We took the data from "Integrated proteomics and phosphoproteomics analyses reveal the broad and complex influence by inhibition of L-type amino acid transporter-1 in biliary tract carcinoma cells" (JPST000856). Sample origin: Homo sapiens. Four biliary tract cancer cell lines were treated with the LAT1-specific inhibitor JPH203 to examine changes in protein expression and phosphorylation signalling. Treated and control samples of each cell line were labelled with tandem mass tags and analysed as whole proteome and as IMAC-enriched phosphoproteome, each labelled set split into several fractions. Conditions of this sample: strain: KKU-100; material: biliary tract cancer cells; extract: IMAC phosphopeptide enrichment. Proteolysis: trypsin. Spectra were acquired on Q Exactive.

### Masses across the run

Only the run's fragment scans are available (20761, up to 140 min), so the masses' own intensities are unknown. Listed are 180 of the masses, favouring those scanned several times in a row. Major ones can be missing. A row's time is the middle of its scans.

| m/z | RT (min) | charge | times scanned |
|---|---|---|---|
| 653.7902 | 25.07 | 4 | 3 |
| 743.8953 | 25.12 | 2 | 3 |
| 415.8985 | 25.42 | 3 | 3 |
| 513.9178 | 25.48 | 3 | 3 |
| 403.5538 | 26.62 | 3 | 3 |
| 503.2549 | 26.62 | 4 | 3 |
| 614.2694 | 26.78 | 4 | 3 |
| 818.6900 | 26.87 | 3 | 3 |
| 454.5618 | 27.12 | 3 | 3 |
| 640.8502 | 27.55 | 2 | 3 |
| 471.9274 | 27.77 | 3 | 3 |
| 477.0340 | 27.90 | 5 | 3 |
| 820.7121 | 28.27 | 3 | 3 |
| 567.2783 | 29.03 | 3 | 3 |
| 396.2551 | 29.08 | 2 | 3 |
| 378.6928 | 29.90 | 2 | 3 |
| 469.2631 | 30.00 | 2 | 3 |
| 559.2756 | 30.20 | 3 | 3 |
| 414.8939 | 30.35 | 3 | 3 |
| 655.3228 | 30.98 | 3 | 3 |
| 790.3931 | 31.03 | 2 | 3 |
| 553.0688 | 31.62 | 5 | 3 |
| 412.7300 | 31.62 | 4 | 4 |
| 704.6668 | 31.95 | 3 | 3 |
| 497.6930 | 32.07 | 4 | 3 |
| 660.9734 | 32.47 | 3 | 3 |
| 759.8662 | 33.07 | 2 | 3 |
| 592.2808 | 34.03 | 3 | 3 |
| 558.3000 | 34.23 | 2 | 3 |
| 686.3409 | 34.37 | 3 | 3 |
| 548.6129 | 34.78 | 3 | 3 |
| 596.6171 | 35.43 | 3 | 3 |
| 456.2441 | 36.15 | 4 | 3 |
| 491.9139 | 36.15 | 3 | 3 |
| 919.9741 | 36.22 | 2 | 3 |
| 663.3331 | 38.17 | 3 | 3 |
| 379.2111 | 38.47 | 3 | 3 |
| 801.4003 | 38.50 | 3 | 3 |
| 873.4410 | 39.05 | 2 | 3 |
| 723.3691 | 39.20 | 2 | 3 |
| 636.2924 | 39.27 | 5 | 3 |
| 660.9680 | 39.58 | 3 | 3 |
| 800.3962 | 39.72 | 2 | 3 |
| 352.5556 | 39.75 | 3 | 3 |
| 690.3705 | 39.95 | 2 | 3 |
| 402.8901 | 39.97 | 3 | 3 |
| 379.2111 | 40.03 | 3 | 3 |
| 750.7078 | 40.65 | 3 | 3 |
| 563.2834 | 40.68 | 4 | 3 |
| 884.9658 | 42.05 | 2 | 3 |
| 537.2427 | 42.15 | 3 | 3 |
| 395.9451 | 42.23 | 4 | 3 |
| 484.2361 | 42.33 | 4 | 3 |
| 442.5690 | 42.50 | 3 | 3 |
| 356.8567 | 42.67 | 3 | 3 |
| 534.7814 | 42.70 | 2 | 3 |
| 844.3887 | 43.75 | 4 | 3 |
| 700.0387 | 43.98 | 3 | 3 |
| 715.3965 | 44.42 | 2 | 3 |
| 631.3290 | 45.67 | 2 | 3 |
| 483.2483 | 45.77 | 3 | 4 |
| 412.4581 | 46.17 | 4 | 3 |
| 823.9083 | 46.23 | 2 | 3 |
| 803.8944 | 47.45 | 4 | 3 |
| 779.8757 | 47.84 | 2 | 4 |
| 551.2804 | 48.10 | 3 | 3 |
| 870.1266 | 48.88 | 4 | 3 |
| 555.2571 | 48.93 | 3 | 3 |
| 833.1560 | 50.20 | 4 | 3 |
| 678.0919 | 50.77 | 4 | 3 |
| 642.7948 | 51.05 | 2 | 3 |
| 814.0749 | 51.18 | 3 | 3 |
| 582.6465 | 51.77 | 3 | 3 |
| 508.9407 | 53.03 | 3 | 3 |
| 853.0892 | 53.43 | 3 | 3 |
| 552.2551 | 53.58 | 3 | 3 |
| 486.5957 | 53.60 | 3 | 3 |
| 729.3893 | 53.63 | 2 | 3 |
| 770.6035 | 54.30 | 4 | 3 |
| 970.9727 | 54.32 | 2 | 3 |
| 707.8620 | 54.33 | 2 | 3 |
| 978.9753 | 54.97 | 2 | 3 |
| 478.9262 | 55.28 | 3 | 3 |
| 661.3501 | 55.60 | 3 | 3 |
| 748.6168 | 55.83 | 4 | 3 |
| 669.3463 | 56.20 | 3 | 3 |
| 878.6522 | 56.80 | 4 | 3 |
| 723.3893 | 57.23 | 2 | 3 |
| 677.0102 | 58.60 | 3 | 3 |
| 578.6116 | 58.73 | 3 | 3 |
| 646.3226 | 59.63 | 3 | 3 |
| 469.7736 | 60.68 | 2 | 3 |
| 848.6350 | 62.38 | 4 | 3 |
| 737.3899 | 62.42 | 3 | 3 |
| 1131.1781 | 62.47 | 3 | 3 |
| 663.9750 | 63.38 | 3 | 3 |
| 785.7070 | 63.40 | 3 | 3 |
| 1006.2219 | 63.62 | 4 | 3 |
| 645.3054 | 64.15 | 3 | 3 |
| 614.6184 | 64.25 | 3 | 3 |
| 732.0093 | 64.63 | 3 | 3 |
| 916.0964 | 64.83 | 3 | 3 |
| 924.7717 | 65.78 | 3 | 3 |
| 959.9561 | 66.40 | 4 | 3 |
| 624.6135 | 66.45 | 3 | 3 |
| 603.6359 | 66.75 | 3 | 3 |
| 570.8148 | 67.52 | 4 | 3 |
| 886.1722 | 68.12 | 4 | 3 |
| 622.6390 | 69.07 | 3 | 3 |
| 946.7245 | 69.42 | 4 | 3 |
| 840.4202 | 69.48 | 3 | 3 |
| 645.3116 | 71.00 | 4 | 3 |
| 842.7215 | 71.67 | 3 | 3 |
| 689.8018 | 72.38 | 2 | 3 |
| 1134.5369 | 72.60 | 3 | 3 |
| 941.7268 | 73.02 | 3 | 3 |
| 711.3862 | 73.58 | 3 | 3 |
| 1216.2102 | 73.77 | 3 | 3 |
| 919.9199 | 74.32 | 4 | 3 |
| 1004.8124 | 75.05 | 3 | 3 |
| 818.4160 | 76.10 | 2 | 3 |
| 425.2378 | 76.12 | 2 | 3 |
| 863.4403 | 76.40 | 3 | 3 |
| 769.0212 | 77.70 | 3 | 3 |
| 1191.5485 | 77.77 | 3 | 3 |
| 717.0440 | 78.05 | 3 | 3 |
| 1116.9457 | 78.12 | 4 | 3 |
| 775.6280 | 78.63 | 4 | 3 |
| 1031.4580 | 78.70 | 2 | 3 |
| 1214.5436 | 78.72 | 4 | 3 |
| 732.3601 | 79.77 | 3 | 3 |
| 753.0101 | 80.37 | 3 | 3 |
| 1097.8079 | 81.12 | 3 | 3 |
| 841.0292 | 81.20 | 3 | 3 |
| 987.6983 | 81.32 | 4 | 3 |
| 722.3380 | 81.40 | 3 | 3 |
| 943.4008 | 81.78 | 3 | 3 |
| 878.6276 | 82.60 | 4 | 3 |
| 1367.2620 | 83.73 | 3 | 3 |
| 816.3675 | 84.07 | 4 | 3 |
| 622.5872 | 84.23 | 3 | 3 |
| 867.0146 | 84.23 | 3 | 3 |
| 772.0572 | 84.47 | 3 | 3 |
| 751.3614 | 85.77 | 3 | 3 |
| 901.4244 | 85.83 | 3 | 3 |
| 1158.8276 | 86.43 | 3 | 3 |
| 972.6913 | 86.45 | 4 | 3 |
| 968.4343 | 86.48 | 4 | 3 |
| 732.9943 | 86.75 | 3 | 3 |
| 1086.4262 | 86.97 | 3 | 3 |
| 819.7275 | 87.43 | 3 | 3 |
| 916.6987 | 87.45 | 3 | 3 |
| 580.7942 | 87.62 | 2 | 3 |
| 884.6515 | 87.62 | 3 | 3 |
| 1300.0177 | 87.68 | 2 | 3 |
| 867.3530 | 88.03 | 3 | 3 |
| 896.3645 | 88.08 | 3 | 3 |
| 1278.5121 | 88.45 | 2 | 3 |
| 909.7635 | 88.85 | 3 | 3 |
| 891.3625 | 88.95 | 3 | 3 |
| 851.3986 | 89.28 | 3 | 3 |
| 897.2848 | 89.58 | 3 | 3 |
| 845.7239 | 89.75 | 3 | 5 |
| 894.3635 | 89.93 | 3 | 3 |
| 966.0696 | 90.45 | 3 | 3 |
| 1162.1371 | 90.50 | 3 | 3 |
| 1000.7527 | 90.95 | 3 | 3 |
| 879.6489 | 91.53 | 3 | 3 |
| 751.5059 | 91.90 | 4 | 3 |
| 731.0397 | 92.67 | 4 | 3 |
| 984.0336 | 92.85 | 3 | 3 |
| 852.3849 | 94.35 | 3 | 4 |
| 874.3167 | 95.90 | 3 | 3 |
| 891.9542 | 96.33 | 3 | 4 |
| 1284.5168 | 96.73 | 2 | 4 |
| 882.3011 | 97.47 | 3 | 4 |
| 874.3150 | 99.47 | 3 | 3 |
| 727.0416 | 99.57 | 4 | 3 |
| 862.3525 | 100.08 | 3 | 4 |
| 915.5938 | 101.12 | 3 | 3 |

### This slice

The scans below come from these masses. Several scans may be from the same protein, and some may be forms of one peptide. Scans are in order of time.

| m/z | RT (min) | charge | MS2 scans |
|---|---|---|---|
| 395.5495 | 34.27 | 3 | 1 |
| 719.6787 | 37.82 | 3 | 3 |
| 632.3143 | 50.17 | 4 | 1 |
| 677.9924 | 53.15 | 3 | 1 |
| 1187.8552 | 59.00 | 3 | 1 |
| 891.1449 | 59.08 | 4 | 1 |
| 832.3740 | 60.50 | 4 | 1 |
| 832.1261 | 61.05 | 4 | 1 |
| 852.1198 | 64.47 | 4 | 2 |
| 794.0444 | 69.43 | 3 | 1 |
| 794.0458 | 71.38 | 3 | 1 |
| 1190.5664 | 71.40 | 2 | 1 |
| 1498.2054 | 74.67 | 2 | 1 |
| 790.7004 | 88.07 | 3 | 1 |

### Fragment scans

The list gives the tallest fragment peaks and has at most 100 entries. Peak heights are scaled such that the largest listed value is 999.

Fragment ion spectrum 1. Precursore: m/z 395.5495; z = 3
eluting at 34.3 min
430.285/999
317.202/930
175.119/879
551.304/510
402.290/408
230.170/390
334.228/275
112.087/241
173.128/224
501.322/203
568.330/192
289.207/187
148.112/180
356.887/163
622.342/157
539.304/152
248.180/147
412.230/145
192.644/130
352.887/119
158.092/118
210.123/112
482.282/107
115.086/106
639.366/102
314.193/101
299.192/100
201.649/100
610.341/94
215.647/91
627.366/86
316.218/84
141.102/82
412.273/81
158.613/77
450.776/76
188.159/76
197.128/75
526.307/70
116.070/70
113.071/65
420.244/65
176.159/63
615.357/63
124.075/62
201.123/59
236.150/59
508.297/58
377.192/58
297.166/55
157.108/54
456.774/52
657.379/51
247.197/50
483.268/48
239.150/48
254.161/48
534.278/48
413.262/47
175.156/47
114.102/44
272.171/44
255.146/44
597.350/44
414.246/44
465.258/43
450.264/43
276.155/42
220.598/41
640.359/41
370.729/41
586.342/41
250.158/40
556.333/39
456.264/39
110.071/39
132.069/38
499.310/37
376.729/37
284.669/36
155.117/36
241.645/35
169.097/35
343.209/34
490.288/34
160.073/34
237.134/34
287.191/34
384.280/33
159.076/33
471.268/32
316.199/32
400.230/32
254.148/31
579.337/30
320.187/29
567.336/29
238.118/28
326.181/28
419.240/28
Identified fragments: 175.119: y1, 215.647: y3 2+, 317.202: b1, 430.285: b2, 501.322: b3, 157.108: y1-H2O, 158.092: y1-NH3, 314.193: y2-NH3, 413.262: y3-NH3, 499.310: y4-H3PO4, 250.158: y4-H3PO4 2+, 586.342: y5-H3PO4, 412.273: b2-H2O, 657.379: b5-H3PO4, 456.774: b7-H3PO4 2+, 289.207: a1, 402.290: a2, 112.087: immonium R-NH3, 230.170: intact tag
Proposed peptide: [+229.1629]-SIASS[+79.9663]VRR, 0.95
From: Protein KRI1 homolog (KRI1, Q8N9T8)

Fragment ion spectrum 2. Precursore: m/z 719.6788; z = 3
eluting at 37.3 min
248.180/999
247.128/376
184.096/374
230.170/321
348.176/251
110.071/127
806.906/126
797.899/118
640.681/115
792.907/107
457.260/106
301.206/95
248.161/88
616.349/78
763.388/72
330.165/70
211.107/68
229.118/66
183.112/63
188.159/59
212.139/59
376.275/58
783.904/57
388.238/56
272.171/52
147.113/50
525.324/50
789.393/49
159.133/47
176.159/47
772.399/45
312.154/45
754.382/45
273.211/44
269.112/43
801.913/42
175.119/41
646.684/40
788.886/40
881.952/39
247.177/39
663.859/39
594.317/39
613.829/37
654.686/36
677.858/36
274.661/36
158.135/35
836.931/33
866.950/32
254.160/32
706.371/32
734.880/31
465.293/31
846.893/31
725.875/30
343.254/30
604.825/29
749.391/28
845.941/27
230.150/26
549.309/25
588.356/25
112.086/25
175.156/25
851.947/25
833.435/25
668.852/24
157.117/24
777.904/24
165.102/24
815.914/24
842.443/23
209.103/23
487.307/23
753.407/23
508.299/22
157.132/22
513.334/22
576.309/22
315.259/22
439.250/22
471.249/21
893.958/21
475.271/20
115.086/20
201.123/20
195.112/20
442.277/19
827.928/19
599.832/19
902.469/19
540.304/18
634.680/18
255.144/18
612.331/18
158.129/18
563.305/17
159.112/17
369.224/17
Identified fragments: no ion series assigned
Proposed peptide: unassigned

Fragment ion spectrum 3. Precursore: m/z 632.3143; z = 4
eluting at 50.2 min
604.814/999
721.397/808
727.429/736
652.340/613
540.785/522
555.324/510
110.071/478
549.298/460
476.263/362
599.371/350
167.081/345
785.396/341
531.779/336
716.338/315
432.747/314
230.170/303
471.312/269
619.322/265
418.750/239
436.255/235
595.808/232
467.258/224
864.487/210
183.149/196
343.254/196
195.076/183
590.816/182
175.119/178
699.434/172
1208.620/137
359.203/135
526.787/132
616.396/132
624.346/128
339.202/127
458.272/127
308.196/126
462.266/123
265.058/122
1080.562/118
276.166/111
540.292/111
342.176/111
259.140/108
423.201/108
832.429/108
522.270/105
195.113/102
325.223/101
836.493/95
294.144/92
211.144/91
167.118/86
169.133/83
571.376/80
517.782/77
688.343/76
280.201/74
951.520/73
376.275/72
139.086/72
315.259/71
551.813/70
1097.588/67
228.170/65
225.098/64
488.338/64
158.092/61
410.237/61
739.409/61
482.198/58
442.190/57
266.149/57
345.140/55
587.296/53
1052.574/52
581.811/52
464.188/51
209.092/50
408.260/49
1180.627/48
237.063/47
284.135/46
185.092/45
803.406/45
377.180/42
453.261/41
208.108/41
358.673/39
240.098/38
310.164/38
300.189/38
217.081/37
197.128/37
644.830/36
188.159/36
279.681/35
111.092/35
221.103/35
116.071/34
Identified fragments: 175.119: y1, 276.166: y2, 423.201: y3, 522.270: y4, 619.322: y5, 310.164: y5 2+, 442.190: y7 2+, 343.254: b1, 471.312: b2, 599.371: b3, 727.429: b4, 864.487: b5, 432.747: b5 2+, 951.520: b6, 476.263: b6 2+, 1080.562: b7, 540.785: b7 2+, 1208.620: b8, 604.814: b8 2+, 158.092: y1-NH3, 259.140: y2-NH3, 359.203: y3-CH4SO, 458.272: y4-CH4SO, 555.324: y5-CH4SO, 688.343: y6-H3PO4, 785.396: y7-H3PO4, 467.258: b6-H2O 2+, 531.779: b7-H2O 2+, 595.808: b8-H2O 2+, 644.830: b9-NH3 2+, 315.259: a1, 571.376: a3, 699.434: a4, 836.493: a5, 1052.574: a7, 1180.627: a8, 167.118: int. PP-CO, 169.133: int. PV-CO, 183.149: int. PL-CO, 195.113: int. PP, 197.128: int. PV, 211.144: int. PL, 217.081: int. SE, 225.098: int. HS, 237.063: int. PS[+79.9663]-CO, 265.058: int. PS[+79.9663], 308.196: int. PPL, 339.202: int. PLQ, 345.140: int. SEQ, 436.255: int. QPPL, 482.198: int. QHSE, 110.071: immonium H, 230.170: intact tag
Proposed peptide: [+229.1629]-LQQQHSEQPPLQPS[+79.9663]PVM[+15.9949]TR, 0.99
From: Torsin-1A-interacting protein 1 (TOR1AIP1, Q5JTV8)

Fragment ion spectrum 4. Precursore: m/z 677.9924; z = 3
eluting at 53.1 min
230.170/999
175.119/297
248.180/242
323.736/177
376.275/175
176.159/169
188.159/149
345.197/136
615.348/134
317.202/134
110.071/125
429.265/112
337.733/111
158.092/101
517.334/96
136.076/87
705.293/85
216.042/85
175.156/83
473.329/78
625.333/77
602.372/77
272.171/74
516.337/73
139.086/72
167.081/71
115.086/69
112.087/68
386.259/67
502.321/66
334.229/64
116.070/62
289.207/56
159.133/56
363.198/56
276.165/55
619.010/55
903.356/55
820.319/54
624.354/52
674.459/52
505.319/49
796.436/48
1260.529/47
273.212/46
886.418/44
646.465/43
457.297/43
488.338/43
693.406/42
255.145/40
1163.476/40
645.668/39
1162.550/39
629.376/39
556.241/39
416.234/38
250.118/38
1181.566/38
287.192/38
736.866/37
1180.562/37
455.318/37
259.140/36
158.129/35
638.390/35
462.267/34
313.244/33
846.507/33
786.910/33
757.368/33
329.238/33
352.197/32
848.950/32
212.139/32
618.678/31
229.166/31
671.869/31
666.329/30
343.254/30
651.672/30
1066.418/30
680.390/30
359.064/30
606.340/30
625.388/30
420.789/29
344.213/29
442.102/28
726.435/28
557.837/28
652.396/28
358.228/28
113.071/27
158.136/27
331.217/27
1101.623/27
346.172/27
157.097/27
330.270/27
Identified fragments: 175.119: y1, 276.165: y2, 363.198: y3, 462.267: y4, 705.293: y5, 820.319: y6, 317.202: b1, 674.459: b2, 337.733: b2 2+, 386.259: b3 2+, 158.092: y1-NH3, 259.140: y2-NH3, 346.172: y3-NH3, 903.356: y7-H3PO4, 1066.418: y8-H3PO4, 1163.476: y9-H3PO4, 1260.529: y10-H3PO4, 557.837: b6-H3PO4 2+, 615.348: b7-H3PO4 2+, 736.866: b8-H3PO4 2+, 289.207: a1, 646.465: a2, 112.087: immonium R-NH3, 136.076: immonium Y, 216.042: immonium Y(ph), 230.170: intact tag
Proposed peptide: [+229.1629]-SK[+229.1629]PPYT[+79.9663]DY[+79.9663]VSTR, 0.99
From: Serine/threonine-protein kinase ICK (CILK1, Q9UPZ9)

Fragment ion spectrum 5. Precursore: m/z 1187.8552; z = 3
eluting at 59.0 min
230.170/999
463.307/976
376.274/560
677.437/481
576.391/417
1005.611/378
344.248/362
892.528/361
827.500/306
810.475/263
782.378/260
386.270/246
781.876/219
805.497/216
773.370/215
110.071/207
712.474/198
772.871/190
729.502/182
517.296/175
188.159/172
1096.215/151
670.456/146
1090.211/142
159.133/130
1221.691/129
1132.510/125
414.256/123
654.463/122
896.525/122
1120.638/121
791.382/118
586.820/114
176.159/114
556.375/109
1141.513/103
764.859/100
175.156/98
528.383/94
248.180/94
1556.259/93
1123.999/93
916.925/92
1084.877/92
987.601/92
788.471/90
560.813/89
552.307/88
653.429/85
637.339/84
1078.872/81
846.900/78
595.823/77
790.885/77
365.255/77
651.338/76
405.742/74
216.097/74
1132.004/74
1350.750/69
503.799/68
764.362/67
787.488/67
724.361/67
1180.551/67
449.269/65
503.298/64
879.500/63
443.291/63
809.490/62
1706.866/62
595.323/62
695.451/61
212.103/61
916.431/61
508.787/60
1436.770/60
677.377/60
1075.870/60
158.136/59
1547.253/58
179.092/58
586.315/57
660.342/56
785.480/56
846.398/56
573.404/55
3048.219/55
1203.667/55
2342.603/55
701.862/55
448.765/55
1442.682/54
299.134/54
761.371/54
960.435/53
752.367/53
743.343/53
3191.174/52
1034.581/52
Identified fragments: 376.274: y1, 463.307: y2, 576.391: y3, 677.437: y4, 805.497: y5, 892.528: y6, 1005.611: y7, 1120.638: y8, 1221.691: y9, 386.270: b1, 443.291: b2, 556.375: b3, 712.474: b4, 827.500: b5, 414.256: b5 2+, 787.488: y5-H2O, 788.471: y5-NH3, 987.601: y7-H2O, 552.307: y8-NH3 2+, 1203.667: y9-H2O, 695.451: b4-NH3, 809.490: b5-H2O, 810.475: b5-NH3, 405.742: b5-NH3 2+, 896.525: b6-H3PO4, 448.765: b6-H3PO4 2+, 517.296: b7-H3PO4 2+, 560.813: b8-H3PO4 2+, 790.885: b12-H3PO4 2+, 528.383: a3, 216.097: int. SQ, 110.071: immonium H, 230.170: intact tag, 791.382: b12-H3PO4 2+ 13C
Proposed peptide: [+229.1629]-RGLRDS[+79.9663]HSSEEDEAS[+79.9663]S[+79.9663]QTDLSQTISK[+229.1629], 0.45; alternatively [+229.1629]-RGLRDS[+79.9663]HSSEEDEAS[+79.9663]SQT[+79.9663]DLSQTISK[+229.1629], 0.10; alternatively [+229.1629]-RGLRDS[+79.9663]HSSEEDEASS[+79.9663]QT[+79.9663]DLSQTISK[+229.1629], 0.10; alternatively [+229.1629]-RGLRDS[+79.9663]HS[+79.9663]SEEDEAS[+79.9663]SQTDLSQTISK[+229.1629], 0.10
From: Torsin-1A-interacting protein 1 (TOR1AIP1, Q5JTV8), if the peptide is right

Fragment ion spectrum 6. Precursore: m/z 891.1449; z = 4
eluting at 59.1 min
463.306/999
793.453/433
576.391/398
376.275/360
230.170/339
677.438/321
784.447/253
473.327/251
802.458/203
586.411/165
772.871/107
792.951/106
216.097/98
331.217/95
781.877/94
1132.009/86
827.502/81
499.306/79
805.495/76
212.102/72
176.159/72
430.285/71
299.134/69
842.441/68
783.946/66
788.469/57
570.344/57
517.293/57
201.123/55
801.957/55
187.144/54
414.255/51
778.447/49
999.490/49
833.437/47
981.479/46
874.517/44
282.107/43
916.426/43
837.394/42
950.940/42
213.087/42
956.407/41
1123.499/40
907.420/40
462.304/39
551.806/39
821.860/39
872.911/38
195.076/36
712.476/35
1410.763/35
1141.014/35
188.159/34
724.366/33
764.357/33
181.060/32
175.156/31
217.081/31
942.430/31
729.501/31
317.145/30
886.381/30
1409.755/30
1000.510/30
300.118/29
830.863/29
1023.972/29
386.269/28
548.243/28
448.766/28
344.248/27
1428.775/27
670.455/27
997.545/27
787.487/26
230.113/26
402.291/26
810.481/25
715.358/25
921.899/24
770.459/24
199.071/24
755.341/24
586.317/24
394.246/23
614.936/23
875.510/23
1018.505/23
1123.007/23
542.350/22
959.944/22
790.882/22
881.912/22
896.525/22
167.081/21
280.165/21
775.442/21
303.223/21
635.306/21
Identified fragments: 376.275: y1, 463.306: y2, 576.391: y3, 677.438: y4, 805.495: y5, 755.341: y10 2+, 386.269: b1, 712.476: b4, 827.502: b5, 414.255: b5 2+, 787.487: y5-H2O, 788.469: y5-NH3, 394.246: y5-H2O 2+, 874.517: y6-H3PO4, 950.940: y15-H3PO4 2+, 1123.499: y18-H3PO4 2+, 810.481: b5-NH3, 896.525: b6-H3PO4, 448.766: b6-H3PO4 2+, 517.293: b7-H3PO4 2+, 790.882: b12-H3PO4 2+, 830.863: b12-H2O 2+, 230.170: intact tag
Proposed peptide: [+229.1629]-RGLRDS[+79.9663]HSSEEDEASSQT[+79.9663]DLS[+79.9663]QTISK[+229.1629], 0.15; alternatively [+229.1629]-RGLRDS[+79.9663]HSSEEDEAS[+79.9663]SQTDLS[+79.9663]QTISK[+229.1629], 0.15; alternatively [+229.1629]-RGLRDS[+79.9663]HSSEEDEASS[+79.9663]QTDLS[+79.9663]QTISK[+229.1629], 0.10; alternatively [+229.1629]-RGLRDS[+79.9663]HSS[+79.9663]EEDEASSQTDLS[+79.9663]QTISK[+229.1629], 0.10
From: Torsin-1A-interacting protein 1 (TOR1AIP1, Q5JTV8), if the peptide is right

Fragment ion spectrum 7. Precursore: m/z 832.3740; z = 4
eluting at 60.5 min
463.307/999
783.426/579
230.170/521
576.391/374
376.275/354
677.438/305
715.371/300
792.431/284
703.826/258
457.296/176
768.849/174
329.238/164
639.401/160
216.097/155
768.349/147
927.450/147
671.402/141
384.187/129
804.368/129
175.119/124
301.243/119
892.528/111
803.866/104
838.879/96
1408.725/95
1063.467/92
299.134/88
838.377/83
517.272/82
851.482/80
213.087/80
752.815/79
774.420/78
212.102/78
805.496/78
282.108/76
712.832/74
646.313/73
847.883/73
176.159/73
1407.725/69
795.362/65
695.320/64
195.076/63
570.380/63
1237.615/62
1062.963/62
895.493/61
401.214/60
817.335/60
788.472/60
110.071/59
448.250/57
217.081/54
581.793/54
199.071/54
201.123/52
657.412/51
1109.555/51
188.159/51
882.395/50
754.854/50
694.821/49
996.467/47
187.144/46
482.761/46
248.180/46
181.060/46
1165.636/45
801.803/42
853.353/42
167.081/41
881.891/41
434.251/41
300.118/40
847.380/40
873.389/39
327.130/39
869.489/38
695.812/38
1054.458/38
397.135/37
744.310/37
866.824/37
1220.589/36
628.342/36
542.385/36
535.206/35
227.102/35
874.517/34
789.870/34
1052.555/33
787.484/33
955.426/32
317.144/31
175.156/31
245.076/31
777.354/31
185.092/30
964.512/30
Identified fragments: 376.275: y1, 463.307: y2, 576.391: y3, 677.438: y4, 805.496: y5, 892.528: y6, 671.402: b4, 895.493: b6, 448.250: b6 2+, 801.803: b11 2+, 787.484: y5-H2O, 788.472: y5-NH3, 874.517: y6-H2O, 964.512: b7-H3PO4, 482.761: b7-H3PO4 2+, 752.815: b11-H3PO4 2+, 817.335: b12-H3PO4 2+, 299.134: int. SQT-H2O, 317.144: int. SQT, 110.071: immonium H, 230.170: intact tag
Proposed peptide: [+229.1629]-GLRDSHS[+79.9663]S[+79.9663]EEDEASSQTDLSQTISK[+229.1629] isolated at M+1, 0.90
From: Torsin-1A-interacting protein 1 (TOR1AIP1, Q5JTV8)

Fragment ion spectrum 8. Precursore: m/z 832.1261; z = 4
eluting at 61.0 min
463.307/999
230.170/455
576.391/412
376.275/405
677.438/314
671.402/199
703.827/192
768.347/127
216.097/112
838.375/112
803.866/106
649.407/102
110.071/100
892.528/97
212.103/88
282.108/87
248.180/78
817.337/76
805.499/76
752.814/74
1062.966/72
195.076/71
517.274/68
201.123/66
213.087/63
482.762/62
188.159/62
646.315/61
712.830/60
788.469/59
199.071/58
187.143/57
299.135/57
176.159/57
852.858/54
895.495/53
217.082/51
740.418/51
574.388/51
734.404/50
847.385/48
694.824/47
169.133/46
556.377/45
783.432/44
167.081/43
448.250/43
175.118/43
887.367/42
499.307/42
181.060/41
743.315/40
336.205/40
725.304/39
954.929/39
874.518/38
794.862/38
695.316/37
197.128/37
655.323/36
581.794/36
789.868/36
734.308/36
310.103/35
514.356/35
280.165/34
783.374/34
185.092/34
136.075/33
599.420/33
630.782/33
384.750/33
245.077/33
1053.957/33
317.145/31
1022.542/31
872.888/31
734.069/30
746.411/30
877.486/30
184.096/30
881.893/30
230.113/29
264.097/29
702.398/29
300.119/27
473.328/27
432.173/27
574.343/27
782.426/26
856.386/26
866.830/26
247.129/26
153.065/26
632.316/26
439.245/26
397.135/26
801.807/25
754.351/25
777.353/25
Identified fragments: 376.275: y1, 463.307: y2, 576.391: y3, 677.438: y4, 805.499: y5, 892.528: y6, 556.377: b3, 671.402: b4, 336.205: b4 2+, 895.495: b6, 448.250: b6 2+, 801.807: b11 2+, 788.469: y5-NH3, 874.518: y6-H2O, 740.418: b5-H2O, 877.486: b6-H2O, 439.245: b6-H2O 2+, 482.762: b7-H3PO4 2+, 630.782: b9-H3PO4 2+, 752.814: b11-H3PO4 2+, 817.337: b12-H3PO4 2+, 852.858: b13-H3PO4 2+, 199.071: int. TD-H2O, 201.123: int. LS, 212.103: int. QT-H2O, 216.097: int. SQ, 217.082: int. TD, 230.113: int. QT, 245.077: int. ED, 299.135: int. SQT-H2O, 317.145: int. SQT, 432.173: int. SQTD, 110.071: immonium H, 230.170: intact tag
Proposed peptide: [+229.1629]-GLRDSHS[+79.9663]S[+79.9663]EEDEASSQTDLSQTISK[+229.1629], 0.85; alternatively [+229.1629]-GLRDS[+79.9663]HSS[+79.9663]EEDEASSQTDLSQTISK[+229.1629], 0.05
From: Torsin-1A-interacting protein 1 (TOR1AIP1, Q5JTV8)

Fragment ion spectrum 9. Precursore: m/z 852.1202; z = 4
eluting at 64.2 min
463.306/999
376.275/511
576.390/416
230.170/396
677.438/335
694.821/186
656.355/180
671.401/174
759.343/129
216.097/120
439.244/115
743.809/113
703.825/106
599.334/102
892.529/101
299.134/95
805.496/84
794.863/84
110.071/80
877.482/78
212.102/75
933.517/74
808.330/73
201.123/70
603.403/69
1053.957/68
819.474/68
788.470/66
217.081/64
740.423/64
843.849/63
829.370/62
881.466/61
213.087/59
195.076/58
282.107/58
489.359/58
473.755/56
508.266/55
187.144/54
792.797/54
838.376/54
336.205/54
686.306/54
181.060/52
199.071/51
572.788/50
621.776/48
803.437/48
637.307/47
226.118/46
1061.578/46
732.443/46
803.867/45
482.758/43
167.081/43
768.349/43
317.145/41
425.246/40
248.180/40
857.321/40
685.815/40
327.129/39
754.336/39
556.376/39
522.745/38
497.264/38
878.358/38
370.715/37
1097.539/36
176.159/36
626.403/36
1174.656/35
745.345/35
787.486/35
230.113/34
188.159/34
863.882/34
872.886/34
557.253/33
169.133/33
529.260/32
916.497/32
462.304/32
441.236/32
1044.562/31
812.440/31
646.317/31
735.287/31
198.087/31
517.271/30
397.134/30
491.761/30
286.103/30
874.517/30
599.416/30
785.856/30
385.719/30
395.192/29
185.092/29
Relative to scan 8, this peptide measures about 79.98 Da heavier. Shared peaks include that scan's b4, b4 2+, y1, y2, y3, y4, y5 and y6.
Identified fragments: 376.275: y1, 463.306: y2, 576.390: y3, 677.438: y4, 805.496: y5, 892.529: y6, 556.376: b3, 671.401: b4, 336.205: b4 2+, 787.486: y5-H2O, 788.470: y5-NH3, 874.517: y6-H2O, 740.423: b5-H3PO4, 370.715: b5-H3PO4 2+, 877.482: b6-H3PO4, 439.244: b6-H3PO4 2+, 522.745: b7-H3PO4 2+, 735.287: b10-H3PO4 2+, 792.797: b11-H3PO4 2+, 857.321: b12-H3PO4 2+, 198.087: int. SQ-H2O, 199.071: int. TD-H2O, 201.123: int. LS, 212.102: int. QT-H2O, 216.097: int. SQ, 217.081: int. TD, 230.113: int. QT, 299.134: int. SQT-H2O, 317.145: int. SQT, 110.071: immonium H, 230.170: intact tag
Proposed peptide: [+229.1629]-GLRDS[+79.9663]HS[+79.9663]S[+79.9663]EEDEASSQTDLSQTISK[+229.1629], 0.98
From: Torsin-1A-interacting protein 1 (TOR1AIP1, Q5JTV8)

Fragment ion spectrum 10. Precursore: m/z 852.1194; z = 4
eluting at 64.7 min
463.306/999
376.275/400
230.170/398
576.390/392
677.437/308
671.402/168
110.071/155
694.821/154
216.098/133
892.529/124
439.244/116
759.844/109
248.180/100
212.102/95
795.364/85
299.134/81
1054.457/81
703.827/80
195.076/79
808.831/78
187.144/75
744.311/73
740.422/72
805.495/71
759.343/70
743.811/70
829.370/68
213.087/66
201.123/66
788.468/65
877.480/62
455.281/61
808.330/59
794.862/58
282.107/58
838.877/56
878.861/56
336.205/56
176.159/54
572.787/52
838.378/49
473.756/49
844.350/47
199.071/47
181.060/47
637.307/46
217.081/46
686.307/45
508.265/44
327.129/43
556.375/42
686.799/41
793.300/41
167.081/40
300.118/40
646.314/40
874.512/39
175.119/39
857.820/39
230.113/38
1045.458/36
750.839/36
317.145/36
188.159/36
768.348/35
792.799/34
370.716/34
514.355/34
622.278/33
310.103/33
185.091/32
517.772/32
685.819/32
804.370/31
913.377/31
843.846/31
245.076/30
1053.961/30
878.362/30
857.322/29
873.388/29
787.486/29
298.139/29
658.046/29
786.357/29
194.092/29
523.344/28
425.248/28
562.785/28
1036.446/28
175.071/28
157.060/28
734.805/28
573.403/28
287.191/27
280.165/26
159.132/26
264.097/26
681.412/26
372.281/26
Same precursor as scan 9. Shared peaks include that scan's b4, b4 2+, y1, y2, y3, y4, y5 and y6.
Identified fragments: 376.275: y1, 463.306: y2, 576.390: y3, 677.437: y4, 805.495: y5, 892.529: y6, 287.191: b1, 556.375: b3, 671.402: b4, 336.205: b4 2+, 787.486: y5-H2O, 788.468: y5-NH3, 874.512: y6-H2O, 740.422: b5-H3PO4, 370.716: b5-H3PO4 2+, 877.480: b6-H3PO4, 439.244: b6-H3PO4 2+, 792.799: b11-H3PO4 2+, 857.322: b12-H3PO4 2+, 372.281: a2, 157.060: int. SS-H2O, 175.071: int. SS, 199.071: int. TD-H2O, 201.123: int. LS, 212.102: int. QT-H2O, 216.098: int. SQ, 217.081: int. TD, 230.113: int. QT, 245.076: int. ED, 299.134: int. SQT-H2O, 317.145: int. SQT, 110.071: immonium H, 230.170: intact tag, 793.300: b11-H3PO4 2+ 13C, 857.820: b12-H3PO4 2+ 13C
Proposed peptide: [+229.1629]-GLRDS[+79.9663]HS[+79.9663]S[+79.9663]EEDEASSQTDLSQTISK[+229.1629], 0.90
From: Torsin-1A-interacting protein 1 (TOR1AIP1, Q5JTV8)

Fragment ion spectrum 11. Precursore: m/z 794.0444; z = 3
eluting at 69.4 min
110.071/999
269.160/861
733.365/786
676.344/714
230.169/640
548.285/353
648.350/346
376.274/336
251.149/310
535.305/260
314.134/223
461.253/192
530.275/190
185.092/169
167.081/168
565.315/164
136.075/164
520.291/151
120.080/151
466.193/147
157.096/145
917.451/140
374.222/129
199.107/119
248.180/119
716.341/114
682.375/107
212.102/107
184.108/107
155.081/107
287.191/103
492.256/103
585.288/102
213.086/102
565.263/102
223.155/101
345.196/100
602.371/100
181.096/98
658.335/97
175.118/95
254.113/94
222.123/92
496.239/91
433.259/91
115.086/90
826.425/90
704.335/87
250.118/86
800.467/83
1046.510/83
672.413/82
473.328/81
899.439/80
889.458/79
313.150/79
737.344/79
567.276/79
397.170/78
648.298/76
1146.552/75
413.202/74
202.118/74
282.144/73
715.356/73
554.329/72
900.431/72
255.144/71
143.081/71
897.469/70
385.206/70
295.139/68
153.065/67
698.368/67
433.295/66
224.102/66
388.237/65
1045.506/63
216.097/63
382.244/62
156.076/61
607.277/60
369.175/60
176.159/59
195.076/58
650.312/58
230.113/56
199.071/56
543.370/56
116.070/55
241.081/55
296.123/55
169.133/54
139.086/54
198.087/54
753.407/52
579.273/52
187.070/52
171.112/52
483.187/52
Identified fragments: 269.160: y2, 382.244: y3, 554.329: y5, 287.191: b1, 374.222: b2, 461.253: b3, 548.285: b4, 676.344: b5, 733.365: b6, 917.451: b8, 1045.506: b9, 1146.552: b10, 251.149: y2-H2O, 565.263: y10-H2O 2+, 530.275: b4-H2O, 658.335: b5-H2O, 715.356: b6-H2O, 716.341: b6-NH3, 899.439: b8-H2O, 900.431: b8-NH3, 433.259: a3, 520.291: a4, 648.350: a5, 889.458: a8, 295.139: int. PSQ-H2O, 296.123: int. PTD-H2O, 313.150: int. PSQ, 314.134: int. PTD, 413.202: int. PTDV, 585.288: int. PTDVTA, 110.071: immonium H, 230.169: intact tag, 1046.510: b9 13C
Proposed peptide: [+229.1629]-GSSSQGPSQTST[+79.9663]PTDVTAIHL, 0.70; alternatively [+229.1629]-GSSSQGPSQTS[+79.9663]TPTDVTAIHL, 0.15; alternatively [+229.1629]-GSSSQGPSQTSTPT[+79.9663]DVTAIHL, 0.10
From: G1/S-specific cyclin-D3 (CCND3, P30281)

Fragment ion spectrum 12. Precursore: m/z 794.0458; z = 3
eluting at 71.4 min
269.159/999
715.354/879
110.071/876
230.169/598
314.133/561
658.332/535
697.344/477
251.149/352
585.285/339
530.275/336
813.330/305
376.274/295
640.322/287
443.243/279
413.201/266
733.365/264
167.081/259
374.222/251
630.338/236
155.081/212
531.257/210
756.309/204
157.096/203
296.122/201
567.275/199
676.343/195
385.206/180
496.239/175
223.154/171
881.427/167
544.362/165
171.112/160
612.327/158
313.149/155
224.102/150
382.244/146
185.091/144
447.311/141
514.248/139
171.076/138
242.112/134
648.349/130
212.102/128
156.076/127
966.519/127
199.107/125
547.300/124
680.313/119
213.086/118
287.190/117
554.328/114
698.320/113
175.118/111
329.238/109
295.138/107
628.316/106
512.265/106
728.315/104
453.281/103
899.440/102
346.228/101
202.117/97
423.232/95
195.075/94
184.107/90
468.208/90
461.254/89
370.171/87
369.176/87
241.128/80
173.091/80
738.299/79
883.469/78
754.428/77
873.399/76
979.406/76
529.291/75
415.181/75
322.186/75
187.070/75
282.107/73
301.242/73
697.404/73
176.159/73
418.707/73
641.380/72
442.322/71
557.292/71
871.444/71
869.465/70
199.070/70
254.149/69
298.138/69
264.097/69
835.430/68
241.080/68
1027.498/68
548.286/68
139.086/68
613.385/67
Identified fragments: 269.159: y2, 382.244: y3, 453.281: y4, 554.328: y5, 869.465: y8, 966.519: y9, 287.190: b1, 374.222: b2, 461.254: b3, 756.309: b5, 813.330: b6, 251.149: y2-H2O, 443.243: b3-H2O, 530.275: b4-H3PO4, 658.332: b5-H3PO4, 738.299: b5-H2O, 715.354: b6-H3PO4, 899.440: b8-H3PO4, 979.406: b8-H2O, 1027.498: b9-H3PO4, 346.228: a2, 728.315: a5, 224.102: int. GPS-H2O, 242.112: int. GPS, 295.138: int. PSQ-H2O, 296.122: int. PTD-H2O, 313.149: int. PSQ, 314.133: int. PTD, 322.186: int. AIH, 370.171: int. QGPS, 413.201: int. PTDV, 415.181: int. TPTD, 423.232: int. TAIH, 514.248: int. PTDVT, 585.285: int. PTDVTA, 110.071: immonium H, 230.169: intact tag
Proposed peptide: [+229.1629]-GSSS[+79.9663]QGPSQTSTPTDVTAIHL, 0.35; alternatively [+229.1629]-GSSSQGPS[+79.9663]QTSTPTDVTAIHL, 0.30; alternatively [+229.1629]-GSS[+79.9663]SQGPSQTSTPTDVTAIHL, 0.15; alternatively [+229.1629]-GSSSQGPSQTST[+79.9663]PTDVTAIHL, 0.10
From: G1/S-specific cyclin-D3 (CCND3, P30281)

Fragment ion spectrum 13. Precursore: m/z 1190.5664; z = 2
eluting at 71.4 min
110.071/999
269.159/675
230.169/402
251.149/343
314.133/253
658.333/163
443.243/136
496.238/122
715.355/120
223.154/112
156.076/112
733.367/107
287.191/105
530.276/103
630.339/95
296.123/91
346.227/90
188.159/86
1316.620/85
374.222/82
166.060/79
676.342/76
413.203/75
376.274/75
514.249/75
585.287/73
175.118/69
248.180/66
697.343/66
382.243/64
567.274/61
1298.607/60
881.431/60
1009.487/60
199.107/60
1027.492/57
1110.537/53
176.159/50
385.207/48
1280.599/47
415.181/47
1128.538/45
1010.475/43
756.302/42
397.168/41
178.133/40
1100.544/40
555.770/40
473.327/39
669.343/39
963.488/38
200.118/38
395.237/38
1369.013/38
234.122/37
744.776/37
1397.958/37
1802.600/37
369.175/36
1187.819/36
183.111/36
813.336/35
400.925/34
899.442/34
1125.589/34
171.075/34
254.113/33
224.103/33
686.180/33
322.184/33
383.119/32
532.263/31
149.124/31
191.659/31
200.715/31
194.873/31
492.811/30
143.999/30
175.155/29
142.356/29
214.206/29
Identified fragments: 269.159: y2, 382.243: y3, 287.191: b1, 374.222: b2, 676.342: b5, 733.367: b6, 251.149: y2-H2O, 443.243: b3-H2O, 530.276: b4-H2O, 658.333: b5-H2O, 715.355: b6-H2O, 899.442: b8-H3PO4, 1027.492: b9-H3PO4, 1128.538: b10-H3PO4, 1316.620: b12-H3PO4, 346.227: a2, 199.107: int. TP, 296.123: int. PTD-H2O, 314.133: int. PTD, 322.184: int. AIH, 413.203: int. PTDV, 415.181: int. TPTD, 514.249: int. PTDVT, 585.287: int. PTDVTA, 110.071: immonium H, 230.169: intact tag
Proposed peptide: [+229.1629]-GSSSQGPS[+79.9663]QTSTPTDVTAIHL, 0.35; alternatively [+229.1629]-GSS[+79.9663]SQGPSQTSTPTDVTAIHL, 0.30; alternatively [+229.1629]-GSSSQGPSQTST[+79.9663]PTDVTAIHL, 0.10; alternatively [+229.1629]-GSSS[+79.9663]QGPSQTSTPTDVTAIHL, 0.10
From: G1/S-specific cyclin-D3 (CCND3, P30281)

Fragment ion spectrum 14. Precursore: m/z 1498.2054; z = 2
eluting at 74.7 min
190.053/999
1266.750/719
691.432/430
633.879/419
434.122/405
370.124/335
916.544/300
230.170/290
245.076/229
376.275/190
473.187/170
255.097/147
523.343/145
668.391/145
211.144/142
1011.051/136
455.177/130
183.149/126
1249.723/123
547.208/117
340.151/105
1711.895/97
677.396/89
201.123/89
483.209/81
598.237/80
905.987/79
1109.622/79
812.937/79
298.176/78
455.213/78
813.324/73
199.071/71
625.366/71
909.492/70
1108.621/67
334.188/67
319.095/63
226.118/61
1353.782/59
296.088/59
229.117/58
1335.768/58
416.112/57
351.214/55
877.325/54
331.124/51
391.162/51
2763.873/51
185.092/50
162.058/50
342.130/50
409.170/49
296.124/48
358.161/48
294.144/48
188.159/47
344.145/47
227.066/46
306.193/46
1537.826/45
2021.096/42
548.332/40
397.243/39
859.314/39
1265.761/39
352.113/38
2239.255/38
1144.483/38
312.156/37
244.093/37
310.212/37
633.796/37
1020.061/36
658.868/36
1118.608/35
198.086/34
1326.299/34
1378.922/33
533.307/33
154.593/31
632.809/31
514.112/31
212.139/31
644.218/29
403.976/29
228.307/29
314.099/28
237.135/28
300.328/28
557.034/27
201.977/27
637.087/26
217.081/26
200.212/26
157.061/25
Identified fragments: 376.275: y1, 523.343: y2, 691.432: y4, 916.544: y6, 1266.750: y9, 190.053: b1, 319.095: b2, 434.122: b3, 547.208: b4, 877.325: b7, 1249.723: y9-NH3, 1335.768: y10-H3PO4, 1537.826: y12-H3PO4, 812.937: y13-H3PO4 2+, 1711.895: y14-H3PO4, 905.987: y15-H3PO4 2+, 2021.096: y17-H3PO4, 1011.051: y17-H3PO4 2+, 1118.608: y19-H3PO4 2+, 255.097: b2-CH4SO, 370.124: b3-CH4SO, 416.112: b3-H2O, 483.209: b4-CH4SO, 598.237: b5-CH4SO, 644.218: b5-H2O, 813.324: b7-CH4SO, 859.314: b7-H2O, 1144.483: b20-NH3 2+, 162.058: a1, 183.149: int. PL-CO, 185.092: int. SP, 201.123: int. DL-CO, 211.144: int. PL, 217.081: int. ED-CO, 226.118: int. PQ, 227.066: int. ED-H2O, 229.117: int. DL, 244.093: int. DQ, 245.076: int. ED, 298.176: int. SPL, 310.212: int. PLV, 331.124: int. DQS, 340.151: int. EDL-H2O, 344.145: int. DLD, 351.214: int. PPR, 358.161: int. EDL, 397.243: int. SPLV, 473.187: int. EDLD, 230.170: intact tag
Proposed peptide: [+42.0106]-M[+15.9949]EDLDQSPLVSSSDS[+79.9663]PPRPQPAFK[+229.1629], 0.50; alternatively [+42.0106]-M[+15.9949]EDLDQSPLVSSS[+79.9663]DSPPRPQPAFK[+229.1629], 0.45; alternatively [+42.0106]-M[+15.9949]EDLDQSPLVSS[+79.9663]SDSPPRPQPAFK[+229.1629], 0.05
From: Reticulon-4 (RTN4, Q9NQC3)

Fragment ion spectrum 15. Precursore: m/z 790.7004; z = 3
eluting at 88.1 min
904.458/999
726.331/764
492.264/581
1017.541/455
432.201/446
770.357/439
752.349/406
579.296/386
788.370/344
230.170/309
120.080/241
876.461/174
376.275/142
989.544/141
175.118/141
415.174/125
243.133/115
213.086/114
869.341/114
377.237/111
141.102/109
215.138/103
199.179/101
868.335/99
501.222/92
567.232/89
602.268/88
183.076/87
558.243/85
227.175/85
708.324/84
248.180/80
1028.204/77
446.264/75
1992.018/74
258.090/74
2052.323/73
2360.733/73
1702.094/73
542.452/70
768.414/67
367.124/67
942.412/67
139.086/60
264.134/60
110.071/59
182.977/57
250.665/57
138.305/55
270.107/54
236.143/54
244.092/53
Identified fragments: 175.118: y1, 432.201: y3, 868.335: y7, 377.237: b1, 492.264: b2, 579.296: b3, 904.458: b6, 1017.541: b7, 415.174: y3-NH3, 501.222: y4-H3PO4, 602.268: y5-H3PO4, 770.357: y7-H3PO4, 942.412: y9-H3PO4, 876.461: a6, 989.544: a7, 199.179: int. LL-CO, 213.086: int. PD, 215.138: int. LE-CO, 227.175: int. LL, 243.133: int. LE, 244.092: int. AGD, 258.090: int. PC[+57.0215], 270.107: int. GDP, 120.080: immonium F, 230.170: intact tag
Proposed peptide: [+229.1629]-FDSPDLLLEAGDPATS[+79.9663]PC[+57.0215]R, 0.95
From: F-box/WD repeat-containing protein 5 (FBXW5, Q969U6)

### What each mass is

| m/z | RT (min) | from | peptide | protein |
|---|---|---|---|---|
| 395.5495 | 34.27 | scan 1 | [+229.1629]-SIASS[+79.9663]VRR | KRI1 |
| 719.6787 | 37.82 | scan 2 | unassigned | - |
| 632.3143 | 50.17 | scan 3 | [+229.1629]-LQQQHSEQPPLQPS[+79.9663]PVM[+15.9949]TR | TOR1AIP1 |
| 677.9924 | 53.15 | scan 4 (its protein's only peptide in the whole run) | [+229.1629]-SK[+229.1629]PPYT[+79.9663]DY[+79.9663]VSTR | CILK1 (rests on one peptide) |
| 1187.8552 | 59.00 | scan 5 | [+229.1629]-RGLRDS[+79.9663]HSSEEDEAS[+79.9663]S[+79.9663]QTDLSQTISK[+229.1629] (only a guess) | TOR1AIP1, if the peptide is right |
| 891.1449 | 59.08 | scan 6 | [+229.1629]-RGLRDS[+79.9663]HSSEEDEASSQT[+79.9663]DLS[+79.9663]QTISK[+229.1629] (only a guess) | TOR1AIP1, if the peptide is right |
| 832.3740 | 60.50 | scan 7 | [+229.1629]-GLRDSHS[+79.9663]S[+79.9663]EEDEASSQTDLSQTISK[+229.1629] isolated at M+1 | TOR1AIP1 |
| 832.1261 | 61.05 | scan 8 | [+229.1629]-GLRDSHS[+79.9663]S[+79.9663]EEDEASSQTDLSQTISK[+229.1629] (site uncertain) | TOR1AIP1 |
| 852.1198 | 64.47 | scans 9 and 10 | [+229.1629]-GLRDS[+79.9663]HS[+79.9663]S[+79.9663]EEDEASSQTDLSQTISK[+229.1629] | TOR1AIP1 |
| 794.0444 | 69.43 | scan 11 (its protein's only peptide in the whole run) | [+229.1629]-GSSSQGPSQTST[+79.9663]PTDVTAIHL (site uncertain) | CCND3 (rests on one peptide) |
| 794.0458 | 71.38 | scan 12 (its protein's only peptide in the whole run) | [+229.1629]-GSSS[+79.9663]QGPSQTSTPTDVTAIHL (site uncertain) | CCND3 (rests on one peptide) |
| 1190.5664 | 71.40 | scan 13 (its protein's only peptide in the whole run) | [+229.1629]-GSSSQGPS[+79.9663]QTSTPTDVTAIHL (site uncertain) | CCND3 (rests on one peptide) |
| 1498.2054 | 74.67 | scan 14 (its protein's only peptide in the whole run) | [+42.0106]-M[+15.9949]EDLDQSPLVSSSDS[+79.9663]PPRPQPAFK[+229.1629] (site uncertain) | RTN4 (rests on one peptide) |
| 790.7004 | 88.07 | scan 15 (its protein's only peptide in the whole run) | [+229.1629]-FDSPDLLLEAGDPATS[+79.9663]PC[+57.0215]R | FBXW5 (rests on one peptide) |

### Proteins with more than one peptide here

- Scans 3, 7, 8, 9 and 10: 2 peptides of Torsin-1A-interacting protein 1 (TOR1AIP1, Q5JTV8). These scans cover residues 130-148 and 150-174 of its 583 residues. Scans 5 and 6 may belong here too.